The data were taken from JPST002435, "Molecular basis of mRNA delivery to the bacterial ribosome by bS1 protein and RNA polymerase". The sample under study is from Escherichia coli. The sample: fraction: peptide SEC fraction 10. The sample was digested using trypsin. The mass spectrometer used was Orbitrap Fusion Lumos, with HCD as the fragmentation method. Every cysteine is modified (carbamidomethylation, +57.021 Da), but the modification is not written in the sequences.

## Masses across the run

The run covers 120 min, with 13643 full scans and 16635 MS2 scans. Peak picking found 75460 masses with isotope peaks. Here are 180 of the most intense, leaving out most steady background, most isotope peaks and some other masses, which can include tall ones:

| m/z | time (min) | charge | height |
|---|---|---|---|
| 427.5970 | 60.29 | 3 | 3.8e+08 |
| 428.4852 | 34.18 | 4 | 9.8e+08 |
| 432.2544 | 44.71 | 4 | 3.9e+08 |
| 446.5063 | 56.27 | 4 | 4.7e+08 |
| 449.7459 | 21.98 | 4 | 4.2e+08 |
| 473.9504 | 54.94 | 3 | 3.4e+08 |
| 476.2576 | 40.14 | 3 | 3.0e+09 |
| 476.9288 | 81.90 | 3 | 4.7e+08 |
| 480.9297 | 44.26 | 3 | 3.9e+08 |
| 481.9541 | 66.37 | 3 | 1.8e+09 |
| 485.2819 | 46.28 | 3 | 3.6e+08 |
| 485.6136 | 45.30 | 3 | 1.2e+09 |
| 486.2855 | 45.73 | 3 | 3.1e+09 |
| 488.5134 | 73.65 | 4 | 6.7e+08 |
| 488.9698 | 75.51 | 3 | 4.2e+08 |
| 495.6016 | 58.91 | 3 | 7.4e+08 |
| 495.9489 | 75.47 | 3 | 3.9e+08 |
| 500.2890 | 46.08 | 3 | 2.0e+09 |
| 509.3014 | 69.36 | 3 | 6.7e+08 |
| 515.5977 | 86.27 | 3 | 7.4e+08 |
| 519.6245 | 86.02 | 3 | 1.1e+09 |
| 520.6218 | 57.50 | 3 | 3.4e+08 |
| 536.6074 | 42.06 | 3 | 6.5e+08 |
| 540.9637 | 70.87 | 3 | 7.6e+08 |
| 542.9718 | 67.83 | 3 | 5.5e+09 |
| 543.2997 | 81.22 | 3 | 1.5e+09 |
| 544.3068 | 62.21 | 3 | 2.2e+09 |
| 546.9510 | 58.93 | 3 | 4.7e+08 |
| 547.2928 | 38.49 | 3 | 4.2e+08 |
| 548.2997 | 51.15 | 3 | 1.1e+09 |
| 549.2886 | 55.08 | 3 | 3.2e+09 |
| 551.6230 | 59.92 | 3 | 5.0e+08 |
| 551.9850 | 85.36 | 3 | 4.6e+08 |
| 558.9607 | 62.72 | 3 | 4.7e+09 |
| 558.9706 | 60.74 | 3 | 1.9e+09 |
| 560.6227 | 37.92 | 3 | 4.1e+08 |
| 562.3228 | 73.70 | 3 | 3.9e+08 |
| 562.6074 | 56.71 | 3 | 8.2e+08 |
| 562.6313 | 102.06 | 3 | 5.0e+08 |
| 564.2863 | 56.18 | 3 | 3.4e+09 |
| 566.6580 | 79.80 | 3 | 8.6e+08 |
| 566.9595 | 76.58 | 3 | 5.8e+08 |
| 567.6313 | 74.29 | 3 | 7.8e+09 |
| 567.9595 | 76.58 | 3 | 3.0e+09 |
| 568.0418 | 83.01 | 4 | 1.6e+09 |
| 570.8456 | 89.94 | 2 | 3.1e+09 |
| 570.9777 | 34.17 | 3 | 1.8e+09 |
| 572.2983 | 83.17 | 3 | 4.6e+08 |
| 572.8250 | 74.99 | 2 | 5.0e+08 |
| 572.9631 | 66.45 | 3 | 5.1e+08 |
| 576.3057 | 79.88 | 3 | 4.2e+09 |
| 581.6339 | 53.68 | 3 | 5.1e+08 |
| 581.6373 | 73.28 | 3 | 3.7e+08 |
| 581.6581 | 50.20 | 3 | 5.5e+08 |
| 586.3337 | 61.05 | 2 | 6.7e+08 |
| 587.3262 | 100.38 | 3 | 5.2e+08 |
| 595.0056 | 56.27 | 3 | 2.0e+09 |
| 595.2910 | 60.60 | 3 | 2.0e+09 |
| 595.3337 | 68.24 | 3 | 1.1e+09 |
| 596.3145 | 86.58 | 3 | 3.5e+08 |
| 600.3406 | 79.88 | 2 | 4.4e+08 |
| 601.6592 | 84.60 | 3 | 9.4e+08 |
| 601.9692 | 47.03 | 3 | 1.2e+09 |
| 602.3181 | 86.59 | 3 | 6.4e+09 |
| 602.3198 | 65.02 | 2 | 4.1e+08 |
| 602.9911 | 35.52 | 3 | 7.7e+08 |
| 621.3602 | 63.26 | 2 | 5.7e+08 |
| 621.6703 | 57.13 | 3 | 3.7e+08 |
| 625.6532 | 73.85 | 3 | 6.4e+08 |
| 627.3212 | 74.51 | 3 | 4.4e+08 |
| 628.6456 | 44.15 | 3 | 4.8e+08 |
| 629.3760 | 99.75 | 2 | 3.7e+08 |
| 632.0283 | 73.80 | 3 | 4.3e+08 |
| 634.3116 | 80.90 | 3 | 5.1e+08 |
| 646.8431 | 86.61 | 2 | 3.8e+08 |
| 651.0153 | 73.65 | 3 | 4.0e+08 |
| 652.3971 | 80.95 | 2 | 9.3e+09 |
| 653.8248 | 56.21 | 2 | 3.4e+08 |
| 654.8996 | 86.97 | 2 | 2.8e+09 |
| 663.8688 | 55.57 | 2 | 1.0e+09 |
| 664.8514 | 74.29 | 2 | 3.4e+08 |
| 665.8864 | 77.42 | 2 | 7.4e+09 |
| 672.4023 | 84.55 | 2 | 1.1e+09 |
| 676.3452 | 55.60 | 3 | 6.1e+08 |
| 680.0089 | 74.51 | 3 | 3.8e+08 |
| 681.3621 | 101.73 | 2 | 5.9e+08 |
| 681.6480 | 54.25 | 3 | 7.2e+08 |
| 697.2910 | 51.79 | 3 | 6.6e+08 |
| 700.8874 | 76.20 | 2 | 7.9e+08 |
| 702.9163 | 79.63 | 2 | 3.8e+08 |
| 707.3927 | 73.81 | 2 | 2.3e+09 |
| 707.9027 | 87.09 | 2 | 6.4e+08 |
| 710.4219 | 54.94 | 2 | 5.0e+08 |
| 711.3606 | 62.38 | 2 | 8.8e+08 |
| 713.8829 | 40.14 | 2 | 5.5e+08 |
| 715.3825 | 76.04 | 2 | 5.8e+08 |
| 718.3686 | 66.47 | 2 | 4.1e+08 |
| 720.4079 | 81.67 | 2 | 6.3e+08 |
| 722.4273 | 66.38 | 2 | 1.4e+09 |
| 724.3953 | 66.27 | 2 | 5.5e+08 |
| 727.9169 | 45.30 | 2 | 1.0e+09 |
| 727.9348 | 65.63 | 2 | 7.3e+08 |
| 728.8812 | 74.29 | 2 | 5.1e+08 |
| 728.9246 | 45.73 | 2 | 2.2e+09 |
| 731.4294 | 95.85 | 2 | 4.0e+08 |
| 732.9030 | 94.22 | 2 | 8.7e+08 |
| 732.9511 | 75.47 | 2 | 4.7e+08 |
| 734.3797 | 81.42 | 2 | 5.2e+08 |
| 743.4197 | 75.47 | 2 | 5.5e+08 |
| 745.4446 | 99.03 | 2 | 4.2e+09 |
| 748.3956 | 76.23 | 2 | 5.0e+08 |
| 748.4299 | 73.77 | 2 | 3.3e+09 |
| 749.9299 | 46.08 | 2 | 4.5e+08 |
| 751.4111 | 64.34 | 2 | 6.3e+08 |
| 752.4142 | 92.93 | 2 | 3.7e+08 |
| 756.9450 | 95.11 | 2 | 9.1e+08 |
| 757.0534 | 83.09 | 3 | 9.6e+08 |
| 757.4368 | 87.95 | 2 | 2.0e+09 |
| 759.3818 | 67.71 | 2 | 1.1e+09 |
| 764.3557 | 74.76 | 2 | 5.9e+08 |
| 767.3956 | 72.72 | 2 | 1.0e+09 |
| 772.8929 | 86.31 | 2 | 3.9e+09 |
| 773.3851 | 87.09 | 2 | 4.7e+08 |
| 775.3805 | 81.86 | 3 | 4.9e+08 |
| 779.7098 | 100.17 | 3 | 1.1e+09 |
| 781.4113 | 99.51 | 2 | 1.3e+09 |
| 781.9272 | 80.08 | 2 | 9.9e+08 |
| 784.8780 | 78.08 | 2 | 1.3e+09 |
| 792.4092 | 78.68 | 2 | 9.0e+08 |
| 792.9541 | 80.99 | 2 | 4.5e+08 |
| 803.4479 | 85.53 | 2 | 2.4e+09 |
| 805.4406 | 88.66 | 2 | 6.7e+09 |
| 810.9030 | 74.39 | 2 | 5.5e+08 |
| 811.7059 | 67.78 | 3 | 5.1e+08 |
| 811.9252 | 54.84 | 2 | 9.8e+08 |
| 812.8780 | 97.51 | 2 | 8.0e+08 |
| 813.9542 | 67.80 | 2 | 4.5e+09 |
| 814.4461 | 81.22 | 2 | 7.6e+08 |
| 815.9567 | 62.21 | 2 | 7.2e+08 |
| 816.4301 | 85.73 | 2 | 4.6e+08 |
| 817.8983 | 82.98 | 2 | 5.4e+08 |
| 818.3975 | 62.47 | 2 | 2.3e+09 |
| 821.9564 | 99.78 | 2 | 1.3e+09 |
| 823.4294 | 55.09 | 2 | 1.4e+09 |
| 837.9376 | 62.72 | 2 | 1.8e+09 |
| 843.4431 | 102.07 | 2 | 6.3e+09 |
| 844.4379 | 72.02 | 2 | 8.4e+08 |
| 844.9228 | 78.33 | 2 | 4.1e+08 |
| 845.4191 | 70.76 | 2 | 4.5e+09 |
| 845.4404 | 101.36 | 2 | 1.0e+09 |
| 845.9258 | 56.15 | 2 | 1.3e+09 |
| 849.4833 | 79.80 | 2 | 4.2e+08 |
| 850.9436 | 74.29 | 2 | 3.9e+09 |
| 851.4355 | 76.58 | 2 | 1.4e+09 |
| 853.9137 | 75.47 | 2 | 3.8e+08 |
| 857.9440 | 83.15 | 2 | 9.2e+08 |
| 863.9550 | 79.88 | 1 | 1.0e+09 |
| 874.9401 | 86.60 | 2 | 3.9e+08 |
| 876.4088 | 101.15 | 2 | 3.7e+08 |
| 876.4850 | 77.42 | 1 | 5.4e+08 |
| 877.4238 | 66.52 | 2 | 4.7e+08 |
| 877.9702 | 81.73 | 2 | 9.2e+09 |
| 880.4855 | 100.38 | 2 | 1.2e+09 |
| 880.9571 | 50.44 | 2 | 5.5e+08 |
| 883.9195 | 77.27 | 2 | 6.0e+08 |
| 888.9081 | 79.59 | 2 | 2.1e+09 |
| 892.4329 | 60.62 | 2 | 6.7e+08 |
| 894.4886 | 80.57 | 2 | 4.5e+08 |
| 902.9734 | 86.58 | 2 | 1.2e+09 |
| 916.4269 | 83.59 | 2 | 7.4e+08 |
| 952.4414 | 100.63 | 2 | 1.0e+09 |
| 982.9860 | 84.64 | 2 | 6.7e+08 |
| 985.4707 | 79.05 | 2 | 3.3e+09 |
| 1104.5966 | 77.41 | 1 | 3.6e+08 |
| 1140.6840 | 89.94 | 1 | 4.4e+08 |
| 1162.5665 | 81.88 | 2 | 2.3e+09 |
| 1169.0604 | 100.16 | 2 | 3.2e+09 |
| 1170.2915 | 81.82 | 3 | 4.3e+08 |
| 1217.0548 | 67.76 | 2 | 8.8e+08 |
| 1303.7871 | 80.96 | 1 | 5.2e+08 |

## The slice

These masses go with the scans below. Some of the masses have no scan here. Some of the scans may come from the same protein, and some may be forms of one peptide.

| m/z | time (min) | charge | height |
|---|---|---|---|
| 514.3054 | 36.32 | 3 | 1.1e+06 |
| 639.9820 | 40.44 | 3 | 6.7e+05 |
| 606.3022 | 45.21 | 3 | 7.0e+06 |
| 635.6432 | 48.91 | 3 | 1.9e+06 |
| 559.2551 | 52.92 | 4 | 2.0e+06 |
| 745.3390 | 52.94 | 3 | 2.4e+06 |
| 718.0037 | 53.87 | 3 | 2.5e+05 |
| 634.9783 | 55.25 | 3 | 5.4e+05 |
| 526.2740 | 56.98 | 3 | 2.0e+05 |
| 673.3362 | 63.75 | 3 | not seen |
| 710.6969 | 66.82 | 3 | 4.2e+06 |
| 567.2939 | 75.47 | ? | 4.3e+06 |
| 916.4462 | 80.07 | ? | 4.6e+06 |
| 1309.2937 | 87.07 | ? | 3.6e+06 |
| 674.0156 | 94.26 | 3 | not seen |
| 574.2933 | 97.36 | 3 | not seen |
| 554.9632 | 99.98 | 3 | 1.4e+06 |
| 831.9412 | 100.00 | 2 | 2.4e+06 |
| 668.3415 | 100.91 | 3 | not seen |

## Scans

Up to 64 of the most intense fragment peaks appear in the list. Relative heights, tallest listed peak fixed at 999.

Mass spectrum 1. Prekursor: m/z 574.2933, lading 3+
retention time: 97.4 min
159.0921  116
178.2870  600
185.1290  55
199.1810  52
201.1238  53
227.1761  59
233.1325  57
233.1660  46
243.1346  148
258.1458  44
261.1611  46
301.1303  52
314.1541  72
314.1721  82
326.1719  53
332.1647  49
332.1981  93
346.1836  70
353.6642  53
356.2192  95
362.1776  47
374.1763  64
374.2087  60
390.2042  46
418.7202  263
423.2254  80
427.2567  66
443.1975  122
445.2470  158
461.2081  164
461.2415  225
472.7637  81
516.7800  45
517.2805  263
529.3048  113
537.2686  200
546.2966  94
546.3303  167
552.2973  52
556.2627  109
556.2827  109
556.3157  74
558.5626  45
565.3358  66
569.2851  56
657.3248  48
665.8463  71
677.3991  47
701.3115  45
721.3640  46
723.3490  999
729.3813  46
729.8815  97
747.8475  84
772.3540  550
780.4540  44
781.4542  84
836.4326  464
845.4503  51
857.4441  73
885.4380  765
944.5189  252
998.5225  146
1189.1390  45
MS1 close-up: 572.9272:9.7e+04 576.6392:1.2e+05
Sequence: APLYPDDILWNFEK (99%)
Protein: Thioredoxin/glutathione peroxidase BtuE (btuE, P06610)
Peak assignments: 423.23 is y3, 537.27 is y4, 723.35 is y5, 362.18 is y5 2+, 836.43 is y6, 418.72 is y6 2+, 445.25 is b4, 657.32 is b6, 772.35 is b7, 885.44 is b8, 998.52 is b9, 258.15 is y2-H2O, 353.66 is y5-NH3 2+, 857.44 is a8, 199.18 is int. IL-CO, 227.18 is int. IL, 301.13 is int. WN, 374.21 is int. PLY, 701.31 is int. PLYPDD, 159.09 is Imm-W

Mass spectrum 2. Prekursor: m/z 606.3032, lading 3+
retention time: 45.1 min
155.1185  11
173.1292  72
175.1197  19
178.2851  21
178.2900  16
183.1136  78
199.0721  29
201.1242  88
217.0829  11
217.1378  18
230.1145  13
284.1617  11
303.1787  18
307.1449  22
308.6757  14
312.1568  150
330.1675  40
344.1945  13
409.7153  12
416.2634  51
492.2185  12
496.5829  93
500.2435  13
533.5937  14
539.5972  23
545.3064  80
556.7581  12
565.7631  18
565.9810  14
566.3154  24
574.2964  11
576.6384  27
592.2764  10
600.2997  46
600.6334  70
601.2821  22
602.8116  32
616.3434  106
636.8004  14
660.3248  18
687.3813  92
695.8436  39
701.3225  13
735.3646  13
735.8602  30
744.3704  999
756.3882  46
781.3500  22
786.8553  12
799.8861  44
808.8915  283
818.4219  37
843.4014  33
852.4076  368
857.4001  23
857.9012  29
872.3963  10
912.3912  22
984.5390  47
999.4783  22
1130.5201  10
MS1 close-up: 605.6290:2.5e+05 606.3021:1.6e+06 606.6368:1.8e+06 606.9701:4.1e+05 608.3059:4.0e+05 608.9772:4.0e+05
Sequence: LSEPADRETMAAELQR (99%)
Protein: DNA mismatch repair protein MutS (mutS, P23909)
Peak assignments: 175.12 is y1, 303.18 is y2, 416.26 is y3, 545.31 is y4, 616.34 is y5, 308.68 is y5 2+, 687.38 is y6, 344.19 is y6 2+, 818.42 is y7, 409.72 is y7 2+, 602.81 is y10 2+, 660.32 is y11 2+, 695.84 is y12 2+, 744.37 is y13 2+, 496.58 is y13 3+, 808.89 is y14 2+, 539.60 is y14 3+, 852.41 is y15 2+, 201.12 is b2, 330.17 is b3, 999.48 is b9, 500.24 is b9 2+, 1130.52 is b10, 565.76 is b10 2+, 601.28 is b11 2+, 636.80 is b12 2+, 701.32 is b13 2+, 735.36 is y13-H2O 2+, 735.86 is y13-NH3 2+, 799.89 is y14-H2O 2+, 843.40 is y15-H2O 2+, 183.11 is b2-H2O, 312.16 is b3-H2O, 556.76 is b10-H2O 2+, 592.28 is b11-H2O 2+, 173.13 is a2, 600.30 is precursor-H2O 3+, 600.63 is precursor-NH3 3+, 199.07 is int. SE-H2O, 217.08 is int. SE

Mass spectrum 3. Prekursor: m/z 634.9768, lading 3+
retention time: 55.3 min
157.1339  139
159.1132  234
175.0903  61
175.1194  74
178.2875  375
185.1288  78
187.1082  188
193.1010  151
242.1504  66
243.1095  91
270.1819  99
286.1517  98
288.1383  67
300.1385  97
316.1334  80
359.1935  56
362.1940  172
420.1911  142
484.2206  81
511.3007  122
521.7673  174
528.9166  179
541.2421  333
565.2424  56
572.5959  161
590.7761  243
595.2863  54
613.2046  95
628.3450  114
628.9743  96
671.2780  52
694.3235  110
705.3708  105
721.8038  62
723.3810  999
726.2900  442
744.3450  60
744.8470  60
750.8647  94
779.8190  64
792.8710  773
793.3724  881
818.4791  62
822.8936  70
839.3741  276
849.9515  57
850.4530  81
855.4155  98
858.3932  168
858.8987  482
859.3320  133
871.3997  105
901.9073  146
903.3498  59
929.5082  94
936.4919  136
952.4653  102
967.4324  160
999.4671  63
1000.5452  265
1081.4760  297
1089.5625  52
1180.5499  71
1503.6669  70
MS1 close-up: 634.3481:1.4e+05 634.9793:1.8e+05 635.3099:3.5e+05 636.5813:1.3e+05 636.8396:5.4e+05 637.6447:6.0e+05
Sequence: HNMDDILQNVPN[Deamidated]HNIK (45%)
Protein: NAD-dependent malic enzyme (maeA, P26616), if the peptide is right
Peak assignments: 511.30 is y4, 723.38 is y6, 362.19 is y6 2+, 936.49 is y8, 613.20 is b5, 726.29 is b6, 839.37 is b7, 420.19 is b7 2+, 967.43 is b8, 484.22 is b8 2+, 1081.48 is b9, 541.24 is b9 2+, 1180.55 is b10, 590.78 is b10 2+, 628.97 is precursor-H2O 3+

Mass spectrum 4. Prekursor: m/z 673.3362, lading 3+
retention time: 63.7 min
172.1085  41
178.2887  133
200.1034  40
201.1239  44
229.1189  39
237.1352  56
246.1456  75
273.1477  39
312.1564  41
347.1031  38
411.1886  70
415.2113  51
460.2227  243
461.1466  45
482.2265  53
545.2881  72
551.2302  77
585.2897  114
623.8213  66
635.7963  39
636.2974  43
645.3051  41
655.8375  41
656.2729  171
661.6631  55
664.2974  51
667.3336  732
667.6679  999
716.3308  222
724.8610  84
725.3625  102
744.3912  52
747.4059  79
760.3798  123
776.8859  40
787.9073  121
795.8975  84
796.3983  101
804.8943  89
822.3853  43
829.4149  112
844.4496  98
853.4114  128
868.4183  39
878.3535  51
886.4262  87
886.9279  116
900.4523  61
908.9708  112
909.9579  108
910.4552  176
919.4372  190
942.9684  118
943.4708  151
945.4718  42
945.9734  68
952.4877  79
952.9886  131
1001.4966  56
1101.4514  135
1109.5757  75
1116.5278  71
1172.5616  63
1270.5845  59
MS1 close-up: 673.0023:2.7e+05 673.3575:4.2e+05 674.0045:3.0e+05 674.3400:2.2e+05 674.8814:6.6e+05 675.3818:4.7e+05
Sequence: QALDAAGFKDTAIMSYSTK (99%)
Protein: Delta-aminolevulinic acid dehydratase (hemB, P0ACB2)
Peak assignments: 585.29 is y5, 716.33 is y6, 829.41 is y7, 415.21 is y7 2+, 900.45 is y8, 1001.50 is y9, 1116.53 is y10, 724.86 is y13 2+, 760.38 is y14 2+, 795.90 is y15 2+, 853.41 is y16 2+, 909.96 is y17 2+, 945.47 is y18 2+, 200.10 is b2, 411.19 is b4-NH3, 482.23 is b5-NH3, 1172.56 is b12-NH3, 172.11 is a2, 667.33 is precursor-H2O 3+, 667.67 is precursor-NH3 3+, 201.12 is int. LD-CO, 229.12 is int. LD, 725.36 is y13 2+ isotope, 796.40 is y15 2+ isotope, 910.46 is y17 2+ isotope, 945.97 is y18 2+ isotope

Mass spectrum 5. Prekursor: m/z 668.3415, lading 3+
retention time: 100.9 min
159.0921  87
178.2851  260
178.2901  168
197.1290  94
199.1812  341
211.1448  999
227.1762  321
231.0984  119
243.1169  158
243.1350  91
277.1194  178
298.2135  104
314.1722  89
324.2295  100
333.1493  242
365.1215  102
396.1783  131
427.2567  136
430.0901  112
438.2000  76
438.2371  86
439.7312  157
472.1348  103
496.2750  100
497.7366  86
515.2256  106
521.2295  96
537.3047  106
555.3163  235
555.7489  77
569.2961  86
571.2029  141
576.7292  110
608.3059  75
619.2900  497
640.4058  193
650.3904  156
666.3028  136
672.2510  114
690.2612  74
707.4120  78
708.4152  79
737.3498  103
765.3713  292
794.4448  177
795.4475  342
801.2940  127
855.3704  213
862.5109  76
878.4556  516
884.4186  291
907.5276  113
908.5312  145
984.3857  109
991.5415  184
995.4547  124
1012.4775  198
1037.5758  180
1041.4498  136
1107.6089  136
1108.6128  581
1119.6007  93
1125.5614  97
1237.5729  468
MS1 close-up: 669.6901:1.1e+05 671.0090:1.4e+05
Sequence: [Gln->pyro-Glu]-QRWPDVLLQFEDFAQK (90%)
Protein: NAD-dependent malic enzyme (maeA, P26616)
Peak assignments: 608.31 is y5, 737.35 is y6, 884.42 is y7, 1012.48 is y8, 1125.56 is y9, 666.30 is b5, 765.37 is b6, 878.46 is b7, 439.73 is b7 2+, 991.54 is b8, 496.28 is b8 2+, 1119.60 is b9, 995.45 is y8-NH3, 497.74 is y8-H2O 2+, 159.09 is Imm-W

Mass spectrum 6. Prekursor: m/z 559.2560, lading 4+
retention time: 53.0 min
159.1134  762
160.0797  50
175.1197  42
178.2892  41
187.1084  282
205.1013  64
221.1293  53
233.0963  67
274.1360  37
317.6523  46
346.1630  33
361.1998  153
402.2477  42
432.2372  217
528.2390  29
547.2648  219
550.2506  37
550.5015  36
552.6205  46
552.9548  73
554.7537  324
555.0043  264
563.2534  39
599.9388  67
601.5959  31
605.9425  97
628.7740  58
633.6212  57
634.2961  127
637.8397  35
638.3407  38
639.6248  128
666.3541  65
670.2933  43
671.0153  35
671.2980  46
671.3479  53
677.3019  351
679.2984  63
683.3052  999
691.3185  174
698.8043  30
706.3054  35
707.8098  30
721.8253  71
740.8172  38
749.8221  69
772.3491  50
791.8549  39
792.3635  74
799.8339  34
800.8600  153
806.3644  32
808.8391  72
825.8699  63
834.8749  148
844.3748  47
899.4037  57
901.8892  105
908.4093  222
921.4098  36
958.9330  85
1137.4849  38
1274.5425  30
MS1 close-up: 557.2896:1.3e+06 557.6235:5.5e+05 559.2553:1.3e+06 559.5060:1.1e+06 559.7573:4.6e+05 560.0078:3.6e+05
Sequence: SVMTFGISHHTDETGSDAWR (99%)
Protein: Delta-aminolevulinic acid dehydratase (hemB, P0ACB2)
Peak assignments: 175.12 is y1, 361.20 is y2, 432.24 is y3, 547.26 is y4, 274.14 is y4 2+, 634.30 is y5, 317.65 is y5 2+, 691.32 is y6, 346.16 is y6 2+, 792.36 is y7, 921.41 is y8, 1137.48 is y10, 1274.54 is y11, 706.31 is y12 2+, 749.82 is y13 2+, 806.36 is y14 2+, 834.87 is y15 2+, 908.41 is y16 2+, 605.94 is y16 3+, 958.93 is y17 2+, 639.62 is y17 3+, 683.31 is y18 3+, 187.11 is b2, 721.83 is b13 2+, 772.35 is b14 2+, 800.86 is b15 2+, 844.37 is b16 2+, 563.25 is b16 3+, 901.89 is b17 2+, 601.60 is b17 3+, 628.77 is y11-H2O 2+, 740.82 is y13-H2O 2+, 825.87 is y15-H2O 2+, 899.40 is y16-H2O 2+, 791.85 is b15-H2O 2+, 159.11 is a2, 554.75 is precursor-H2O 4+, 555.00 is precursor-NH3 4+, 205.10 is int. MT-CO, 233.10 is int. MT

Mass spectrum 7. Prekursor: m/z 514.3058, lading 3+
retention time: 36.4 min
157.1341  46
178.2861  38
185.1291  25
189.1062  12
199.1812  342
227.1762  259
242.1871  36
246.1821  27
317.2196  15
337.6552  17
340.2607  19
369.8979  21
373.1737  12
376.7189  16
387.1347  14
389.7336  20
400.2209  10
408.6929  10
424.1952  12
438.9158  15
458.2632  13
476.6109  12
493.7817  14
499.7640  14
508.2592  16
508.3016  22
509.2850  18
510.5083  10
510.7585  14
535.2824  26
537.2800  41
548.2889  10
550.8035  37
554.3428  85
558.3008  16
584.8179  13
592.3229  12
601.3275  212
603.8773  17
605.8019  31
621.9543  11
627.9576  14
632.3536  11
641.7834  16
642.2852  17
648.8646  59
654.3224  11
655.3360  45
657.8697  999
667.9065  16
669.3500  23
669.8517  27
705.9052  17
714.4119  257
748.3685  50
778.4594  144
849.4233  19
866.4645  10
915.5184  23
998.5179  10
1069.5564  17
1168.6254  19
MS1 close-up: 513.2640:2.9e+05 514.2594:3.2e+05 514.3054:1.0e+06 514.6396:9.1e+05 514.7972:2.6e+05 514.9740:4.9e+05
Sequence: ILLTNAHPHNLAVK (99%)
Protein: GMP/IMP nucleotidase YrfG (yrfG, P64636)
Peak assignments: 246.18 is y2, 317.22 is y3, 778.46 is y7, 389.73 is y7 2+, 915.52 is y8, 458.26 is y8 2+, 493.78 is y9 2+, 550.80 is y10 2+, 601.33 is y11 2+, 657.87 is y12 2+, 438.92 is y12 3+, 714.41 is y13 2+, 476.61 is y13 3+, 227.18 is b2, 340.26 is b3, 592.32 is y11-H2O 2+, 648.86 is y12-H2O 2+, 705.91 is y13-NH3 2+, 199.18 is a2, 508.30 is precursor-H2O 3+, 157.13 is int. LA-CO, 185.13 is int. LA, 400.22 is int. LTNA, 424.20 is int. TNAH, 632.35 is int. PHNLAV

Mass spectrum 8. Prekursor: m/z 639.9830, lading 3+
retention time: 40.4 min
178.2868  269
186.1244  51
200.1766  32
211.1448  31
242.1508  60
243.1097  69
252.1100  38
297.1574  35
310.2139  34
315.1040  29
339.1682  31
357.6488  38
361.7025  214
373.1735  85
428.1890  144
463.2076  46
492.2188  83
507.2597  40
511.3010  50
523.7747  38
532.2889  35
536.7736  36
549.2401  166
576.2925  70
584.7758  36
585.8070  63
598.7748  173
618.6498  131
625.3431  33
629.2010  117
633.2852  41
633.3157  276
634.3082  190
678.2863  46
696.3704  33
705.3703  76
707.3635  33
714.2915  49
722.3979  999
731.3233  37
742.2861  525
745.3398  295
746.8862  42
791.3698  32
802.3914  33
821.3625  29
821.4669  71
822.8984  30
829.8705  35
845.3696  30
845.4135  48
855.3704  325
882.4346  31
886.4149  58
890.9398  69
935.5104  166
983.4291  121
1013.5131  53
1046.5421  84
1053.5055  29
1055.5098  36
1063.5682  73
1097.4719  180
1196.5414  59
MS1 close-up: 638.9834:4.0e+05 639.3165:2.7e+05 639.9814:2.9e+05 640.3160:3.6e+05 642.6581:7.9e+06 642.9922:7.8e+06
Sequence: HNM[Oxidation]DDILQNVPNHNIK (99%)
Protein: NAD-dependent malic enzyme (maeA, P26616)
Peak assignments: 511.30 is y4, 625.34 is y5, 722.40 is y6, 361.70 is y6 2+, 821.47 is y7, 935.51 is y8, 1063.57 is y9, 532.29 is y9 2+, 890.94 is y15 2+, 252.11 is b2, 629.20 is b5, 315.10 is b5 2+, 742.29 is b6, 855.37 is b7, 428.19 is b7 2+, 983.43 is b8, 492.22 is b8 2+, 1097.47 is b9, 549.24 is b9 2+, 1196.54 is b10, 598.77 is b10 2+, 829.87 is b14 2+, 886.41 is b15 2+, 705.37 is y6-NH3, 1046.54 is y9-NH3, 523.77 is y9-NH3 2+, 882.43 is y15-NH3 2+, 678.29 is b6-CH4SO, 791.37 is b7-CH4SO, 821.36 is b14-NH3 2+, 714.29 is a6, 618.65 is precursor-CH4SO 3+, 634.31 is precursor-NH3 3+, 242.15 is int. LQ, 243.11 is int. QN, 463.21 is int. PNHN, 576.29 is int. PNHNI

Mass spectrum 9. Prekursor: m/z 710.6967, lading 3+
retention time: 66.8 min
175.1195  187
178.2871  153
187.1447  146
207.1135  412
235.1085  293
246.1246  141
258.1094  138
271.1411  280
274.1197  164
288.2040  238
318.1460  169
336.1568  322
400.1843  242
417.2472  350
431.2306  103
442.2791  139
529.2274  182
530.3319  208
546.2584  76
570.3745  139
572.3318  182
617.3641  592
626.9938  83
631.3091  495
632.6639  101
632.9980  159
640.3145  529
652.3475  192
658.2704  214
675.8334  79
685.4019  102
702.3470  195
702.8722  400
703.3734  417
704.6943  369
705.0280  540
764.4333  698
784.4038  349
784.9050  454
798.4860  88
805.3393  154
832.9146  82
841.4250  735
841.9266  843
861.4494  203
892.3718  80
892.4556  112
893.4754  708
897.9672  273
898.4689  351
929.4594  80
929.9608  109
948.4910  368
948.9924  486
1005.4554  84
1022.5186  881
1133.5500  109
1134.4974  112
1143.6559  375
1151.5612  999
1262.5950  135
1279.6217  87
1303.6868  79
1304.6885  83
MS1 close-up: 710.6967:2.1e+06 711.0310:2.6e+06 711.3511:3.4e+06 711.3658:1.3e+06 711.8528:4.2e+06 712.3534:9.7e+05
Sequence: AYTLNYTCPTFIDKPGIR (99%)
Protein: DNA mismatch repair protein MutS (mutS, P23909)
Peak assignments: 175.12 is y1, 288.20 is y2, 442.28 is y4, 570.37 is y5, 685.40 is y6, 798.49 is y7, 1143.66 is y10, 572.33 is y10 2+, 1303.69 is y11, 652.35 is y11 2+, 702.87 is y12 2+, 784.40 is y13 2+, 841.43 is y14 2+, 897.97 is y15 2+, 948.49 is y16 2+, 632.66 is y16 3+, 235.11 is b2, 336.16 is b3, 832.91 is y14-NH3 2+, 318.15 is b3-H2O, 431.23 is b4-H2O, 546.26 is b5-NH3, 207.11 is a2, 704.69 is precursor-H2O 3+, 705.03 is precursor-NH3 3+, 633.00 is y16 3+ isotope, 703.37 is y12 2+ isotope, 784.91 is y13 2+ isotope, 841.93 is y14 2+ isotope, 898.47 is y15 2+ isotope, 948.99 is y16 2+ isotope, 1304.69 is y11 isotope

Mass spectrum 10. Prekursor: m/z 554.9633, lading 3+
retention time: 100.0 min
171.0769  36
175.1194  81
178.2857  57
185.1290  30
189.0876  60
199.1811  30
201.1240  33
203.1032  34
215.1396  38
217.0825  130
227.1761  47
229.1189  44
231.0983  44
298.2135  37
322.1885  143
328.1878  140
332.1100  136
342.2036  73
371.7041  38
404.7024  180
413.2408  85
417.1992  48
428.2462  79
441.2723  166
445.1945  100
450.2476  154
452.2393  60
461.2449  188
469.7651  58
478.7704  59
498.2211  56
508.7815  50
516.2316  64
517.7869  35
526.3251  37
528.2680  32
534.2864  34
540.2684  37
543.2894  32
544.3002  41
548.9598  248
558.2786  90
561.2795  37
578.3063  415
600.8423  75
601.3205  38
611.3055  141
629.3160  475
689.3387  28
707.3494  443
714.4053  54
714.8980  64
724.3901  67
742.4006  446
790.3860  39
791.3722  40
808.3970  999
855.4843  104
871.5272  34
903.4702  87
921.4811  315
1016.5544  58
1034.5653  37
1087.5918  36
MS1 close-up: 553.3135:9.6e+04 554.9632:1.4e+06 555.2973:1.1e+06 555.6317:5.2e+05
Sequence: TDDILAILTEQQFR (99%)
Protein: Uncharacterized protein YehS (yehS, P33355)
Peak assignments: 175.12 is y1, 322.19 is y2, 450.25 is y3, 578.31 is y4, 707.35 is y5, 808.40 is y6, 404.70 is y6 2+, 921.48 is y7, 461.24 is y7 2+, 1034.57 is y8, 517.79 is y8 2+, 217.08 is b2, 332.11 is b3, 445.19 is b4, 558.28 is b5, 629.32 is b6, 742.40 is b7, 855.48 is b8, 561.28 is y4-NH3, 689.34 is y5-H2O, 790.39 is y6-H2O, 791.37 is y6-NH3, 903.47 is y7-H2O, 452.24 is y7-H2O 2+, 1016.55 is y8-H2O, 508.78 is y8-H2O 2+, 1087.59 is y9-H2O, 544.30 is y9-H2O 2+, 600.84 is y10-H2O 2+, 714.90 is y12-H2O 2+, 540.27 is b5-H2O, 611.31 is b6-H2O, 724.39 is b7-H2O, 189.09 is a2, 417.20 is a4, 601.32 is a6, 714.41 is a7, 548.96 is precursor-H2O 3+, 185.13 is int. LA, 199.18 is int. IL-CO, 201.12 is int. DI-CO, 203.10 is int. TE-CO, 215.14 is int. LT, 227.18 is int. IL, 229.12 is int. DI, 231.10 is int. TE, 298.21 is int. ILA, 342.20 is int. DIL, 413.24 is int. DILA

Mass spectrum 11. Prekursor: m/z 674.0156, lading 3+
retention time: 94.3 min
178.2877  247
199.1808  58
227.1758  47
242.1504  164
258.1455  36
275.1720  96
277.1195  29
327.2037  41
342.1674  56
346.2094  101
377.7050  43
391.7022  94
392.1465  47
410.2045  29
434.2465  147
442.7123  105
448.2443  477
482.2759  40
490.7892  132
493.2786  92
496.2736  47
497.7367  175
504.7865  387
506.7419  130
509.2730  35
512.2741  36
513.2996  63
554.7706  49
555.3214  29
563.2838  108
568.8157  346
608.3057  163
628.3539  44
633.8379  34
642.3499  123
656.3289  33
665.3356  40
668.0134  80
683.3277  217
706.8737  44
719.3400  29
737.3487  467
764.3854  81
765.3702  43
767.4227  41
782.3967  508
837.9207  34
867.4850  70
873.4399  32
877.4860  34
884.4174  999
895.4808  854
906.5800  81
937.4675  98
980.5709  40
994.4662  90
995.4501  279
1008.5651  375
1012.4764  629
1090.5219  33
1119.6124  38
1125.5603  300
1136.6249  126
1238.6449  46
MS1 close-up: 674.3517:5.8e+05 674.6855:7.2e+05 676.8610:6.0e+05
Compared with scan 5, this peptide measures about 17.02 Da heavier. The peaks in common include that scan's y5, y6, y7, y8 and y9. Shifted by that mass, divided by the ion's charge: that scan's b5 to 683.33, b6 to 782.40, b7 to 895.48, b7 2+ to 448.24, b8 to 1008.57.
Sequence: QRWPDVLLQFEDFAQK (99%)
Protein: NAD-dependent malic enzyme (maeA, P26616)
Peak assignments: 275.17 is y2, 346.21 is y3, 493.28 is y4, 608.31 is y5, 737.35 is y6, 884.42 is y7, 442.71 is y7 2+, 1012.48 is y8, 506.74 is y8 2+, 1125.56 is y9, 563.28 is y9 2+, 1238.64 is y10, 683.33 is b5, 342.17 is b5 2+, 782.40 is b6, 391.70 is b6 2+, 895.48 is b7, 448.24 is b7 2+, 1008.57 is b8, 504.79 is b8 2+, 1136.62 is b9, 568.82 is b9 2+, 642.35 is b10 2+, 706.87 is b11 2+, 764.39 is b12 2+, 837.92 is b13 2+, 873.44 is b14 2+, 937.47 is b15 2+, 258.15 is y2-NH3, 719.34 is y6-H2O, 994.47 is y8-H2O, 995.45 is y8-NH3, 497.74 is y8-H2O 2+, 554.77 is y9-NH3 2+, 765.37 is b6-NH3, 496.27 is b8-NH3 2+, 633.84 is b10-NH3 2+, 867.49 is a7, 980.57 is a8, 668.01 is precursor-H2O 3+, 199.18 is int. LL-CO, 227.18 is int. LL, 242.15 is int. LQ, 277.12 is int. FE, 392.15 is int. FED

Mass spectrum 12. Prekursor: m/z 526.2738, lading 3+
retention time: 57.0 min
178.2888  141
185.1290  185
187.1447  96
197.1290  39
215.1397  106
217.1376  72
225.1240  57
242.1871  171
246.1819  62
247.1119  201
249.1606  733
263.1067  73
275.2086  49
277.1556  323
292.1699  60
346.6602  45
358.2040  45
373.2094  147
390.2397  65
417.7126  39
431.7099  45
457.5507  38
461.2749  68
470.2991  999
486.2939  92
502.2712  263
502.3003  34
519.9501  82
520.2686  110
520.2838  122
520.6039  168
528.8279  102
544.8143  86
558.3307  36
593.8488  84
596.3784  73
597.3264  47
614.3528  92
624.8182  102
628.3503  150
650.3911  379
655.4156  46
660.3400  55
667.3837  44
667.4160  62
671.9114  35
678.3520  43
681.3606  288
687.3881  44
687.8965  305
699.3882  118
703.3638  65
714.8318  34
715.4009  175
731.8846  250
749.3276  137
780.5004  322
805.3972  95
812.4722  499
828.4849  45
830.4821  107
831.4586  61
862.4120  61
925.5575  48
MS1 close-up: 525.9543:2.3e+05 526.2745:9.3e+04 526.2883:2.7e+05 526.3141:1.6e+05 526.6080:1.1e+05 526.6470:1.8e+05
Sequence: ATHYFELTQLPEK (90%)
Protein: DNA mismatch repair protein MutS (mutS, P23909)
Peak assignments: 373.21 is y3, 486.29 is y4, 614.35 is y5, 715.40 is y6, 358.20 is y6 2+, 828.48 is y7, 749.33 is b6, 862.41 is b7, 431.71 is b7 2+, 597.33 is y5-NH3, 520.27 is precursor-H2O 3+, 520.60 is precursor-H2O 3+ isotope

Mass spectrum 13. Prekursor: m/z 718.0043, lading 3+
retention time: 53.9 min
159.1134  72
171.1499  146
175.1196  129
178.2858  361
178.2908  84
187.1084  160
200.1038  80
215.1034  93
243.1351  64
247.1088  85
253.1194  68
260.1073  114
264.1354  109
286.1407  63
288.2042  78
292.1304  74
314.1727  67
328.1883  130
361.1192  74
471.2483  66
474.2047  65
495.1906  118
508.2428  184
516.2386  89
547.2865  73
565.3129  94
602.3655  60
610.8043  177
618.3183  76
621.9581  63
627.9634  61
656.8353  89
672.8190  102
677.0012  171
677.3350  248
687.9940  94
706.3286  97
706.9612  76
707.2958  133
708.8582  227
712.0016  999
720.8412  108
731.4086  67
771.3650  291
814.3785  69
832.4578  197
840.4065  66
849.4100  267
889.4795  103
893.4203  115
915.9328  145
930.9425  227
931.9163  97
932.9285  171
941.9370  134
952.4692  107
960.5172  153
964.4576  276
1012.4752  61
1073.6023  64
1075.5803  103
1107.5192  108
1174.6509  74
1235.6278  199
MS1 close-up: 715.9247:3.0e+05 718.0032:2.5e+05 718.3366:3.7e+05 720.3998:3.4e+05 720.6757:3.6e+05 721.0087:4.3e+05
Sequence: QYYGVTPHQFAQHSPGTFS (90%)
Protein: HTH-type transcriptional regulator GadW (gadW, P63202)
Peak assignments: 253.12 is y2, 508.24 is y5, 720.84 is y13 2+, 771.37 is y14 2+, 849.41 is y16 2+, 930.94 is y17 2+, 1012.48 is y18 2+, 292.13 is b2, 840.41 is y16-H2O 2+, 495.19 is b4-NH3, 814.38 is b14-NH3 2+, 941.94 is b17-NH3 2+, 264.14 is a2, 712.00 is precursor-H2O 3+

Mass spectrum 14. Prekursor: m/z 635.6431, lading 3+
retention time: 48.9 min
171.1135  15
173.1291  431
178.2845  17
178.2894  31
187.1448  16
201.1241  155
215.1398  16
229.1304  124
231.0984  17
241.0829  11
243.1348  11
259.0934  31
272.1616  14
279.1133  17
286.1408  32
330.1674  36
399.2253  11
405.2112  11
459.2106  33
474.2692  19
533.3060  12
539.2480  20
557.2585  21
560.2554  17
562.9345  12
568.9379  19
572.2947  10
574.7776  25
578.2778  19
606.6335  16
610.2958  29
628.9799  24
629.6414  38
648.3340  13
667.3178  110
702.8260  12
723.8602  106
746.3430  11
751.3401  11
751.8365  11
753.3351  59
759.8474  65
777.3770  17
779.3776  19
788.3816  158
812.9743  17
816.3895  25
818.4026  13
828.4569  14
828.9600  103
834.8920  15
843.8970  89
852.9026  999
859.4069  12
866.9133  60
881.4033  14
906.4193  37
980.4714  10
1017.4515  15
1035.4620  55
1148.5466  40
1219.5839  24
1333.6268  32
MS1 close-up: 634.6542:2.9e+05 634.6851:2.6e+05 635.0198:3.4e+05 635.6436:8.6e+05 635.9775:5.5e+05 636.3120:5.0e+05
Sequence: SIEEINALEEEDKNSGK (99%)
Protein: Tyrosine--tRNA ligase (tyrS, P0AGK0)
Peak assignments: 405.21 is y4, 533.31 is y5, 648.33 is y6, 777.38 is y7, 906.42 is y8, 1035.46 is y9, 1148.55 is y10, 574.78 is y10 2+, 1219.58 is y11, 610.30 is y11 2+, 1333.63 is y12, 667.32 is y12 2+, 723.86 is y13 2+, 788.38 is y14 2+, 852.90 is y15 2+, 568.94 is y15 3+, 606.63 is y16 3+, 201.12 is b2, 330.17 is b3, 459.21 is b4, 572.29 is b5, 1017.45 is y9-H2O, 779.38 is y14-H2O 2+, 843.90 is y15-H2O 2+, 173.13 is a2, 629.64 is precursor-H2O 3+, 215.14 is int. IE-CO, 231.10 is int. EE-CO, 241.08 is int. EE-H2O, 243.13 is int. IE, 259.09 is int. EE

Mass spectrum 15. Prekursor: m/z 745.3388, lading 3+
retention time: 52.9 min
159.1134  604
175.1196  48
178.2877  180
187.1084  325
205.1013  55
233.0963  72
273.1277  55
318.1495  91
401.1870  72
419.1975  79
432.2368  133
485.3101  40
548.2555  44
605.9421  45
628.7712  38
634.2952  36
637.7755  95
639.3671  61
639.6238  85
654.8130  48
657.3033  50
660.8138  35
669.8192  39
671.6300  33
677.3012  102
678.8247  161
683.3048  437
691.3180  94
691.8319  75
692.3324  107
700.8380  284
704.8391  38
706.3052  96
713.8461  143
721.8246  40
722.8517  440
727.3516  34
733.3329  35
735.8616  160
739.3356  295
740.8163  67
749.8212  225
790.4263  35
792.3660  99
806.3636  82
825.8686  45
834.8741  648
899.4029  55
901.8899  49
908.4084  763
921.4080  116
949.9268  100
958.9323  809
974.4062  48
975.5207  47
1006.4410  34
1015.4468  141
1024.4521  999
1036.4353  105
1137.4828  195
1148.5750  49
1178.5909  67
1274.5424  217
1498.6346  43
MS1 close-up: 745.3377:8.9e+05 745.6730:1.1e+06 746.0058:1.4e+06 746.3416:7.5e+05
Same neutral mass as scan 6, in a different charge state and at about the same time. The peaks in common include that scan's y12 2+, y13 2+, y14 2+, y15 2+, y16 2+, y17 2+, y17 3+ and y18 3+.
Sequence: SVMTFGISHHTDETGSDAWR (99%)
Protein: Delta-aminolevulinic acid dehydratase (hemB, P0ACB2)
Peak assignments: 175.12 is y1, 432.24 is y3, 634.30 is y5, 691.32 is y6, 792.37 is y7, 921.41 is y8, 1036.44 is y9, 1137.48 is y10, 1274.54 is y11, 637.78 is y11 2+, 706.31 is y12 2+, 1498.63 is y13, 749.82 is y13 2+, 806.36 is y14 2+, 834.87 is y15 2+, 908.41 is y16 2+, 958.93 is y17 2+, 639.62 is y17 3+, 1024.45 is y18 2+, 683.30 is y18 3+, 187.11 is b2, 318.15 is b3, 419.20 is b4, 657.30 is b12 2+, 721.82 is b13 2+, 901.89 is b17 2+, 628.77 is y11-H2O 2+, 740.82 is y13-H2O 2+, 825.87 is y15-H2O 2+, 899.40 is y16-H2O 2+, 949.93 is y17-H2O 2+, 1015.45 is y18-H2O 2+, 401.19 is b4-H2O, 548.26 is b5-H2O, 159.11 is a2, 739.34 is precursor-H2O 3+, 205.10 is int. MT-CO, 233.10 is int. MT

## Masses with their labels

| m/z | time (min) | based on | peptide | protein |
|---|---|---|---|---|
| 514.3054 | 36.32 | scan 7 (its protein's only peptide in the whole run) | ILLTNAHPHNLAVK | yrfG (rests on one peptide) |
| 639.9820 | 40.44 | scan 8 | HNM[Oxidation]DDILQNVPNHNIK | maeA |
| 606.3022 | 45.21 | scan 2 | LSEPADRETMAAELQR | mutS |
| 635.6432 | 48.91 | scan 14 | SIEEINALEEEDKNSGK | tyrS |
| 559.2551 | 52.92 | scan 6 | SVMTFGISHHTDETGSDAWR | hemB |
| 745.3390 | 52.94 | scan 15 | SVMTFGISHHTDETGSDAWR | hemB |
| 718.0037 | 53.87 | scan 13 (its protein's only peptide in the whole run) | QYYGVTPHQFAQHSPGTFS | gadW (rests on one peptide) |
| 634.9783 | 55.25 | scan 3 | HNMDDILQNVPN[Deamidated]HNIK (only a guess) | maeA, if the peptide is right |
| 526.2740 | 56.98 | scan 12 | ATHYFELTQLPEK | mutS |
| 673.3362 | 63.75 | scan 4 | QALDAAGFKDTAIMSYSTK | hemB |
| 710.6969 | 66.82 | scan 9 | AYTLNYTCPTFIDKPGIR | mutS |
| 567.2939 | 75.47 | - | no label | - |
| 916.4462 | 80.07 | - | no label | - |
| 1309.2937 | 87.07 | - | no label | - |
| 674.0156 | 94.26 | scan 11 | QRWPDVLLQFEDFAQK | maeA |
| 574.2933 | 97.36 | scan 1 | APLYPDDILWNFEK | btuE |
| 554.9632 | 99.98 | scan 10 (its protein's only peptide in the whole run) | TDDILAILTEQQFR | yehS (rests on one peptide) |
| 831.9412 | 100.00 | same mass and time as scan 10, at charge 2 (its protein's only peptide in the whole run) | TDDILAILTEQQFR | yehS (rests on one peptide) |
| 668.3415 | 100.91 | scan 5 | [Gln->pyro-Glu]-QRWPDVLLQFEDFAQK | maeA |

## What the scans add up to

- Scans 2, 9 and 12: 3 peptides of DNA mismatch repair protein MutS (mutS, P23909). These scans cover residues 157-172, 562-579 and 726-738 of its 853 residues.
- Scans 4, 6 and 15: 2 peptides of Delta-aminolevulinic acid dehydratase (hemB, P0ACB2). These scans cover residues 75-94 and 177-195 of its 324 residues.
- Scans 5, 8 and 11: 2 peptides of NAD-dependent malic enzyme (maeA, P26616). These scans cover residues 133-148 and 236-251 of its 565 residues. Scan 3 may belong here too.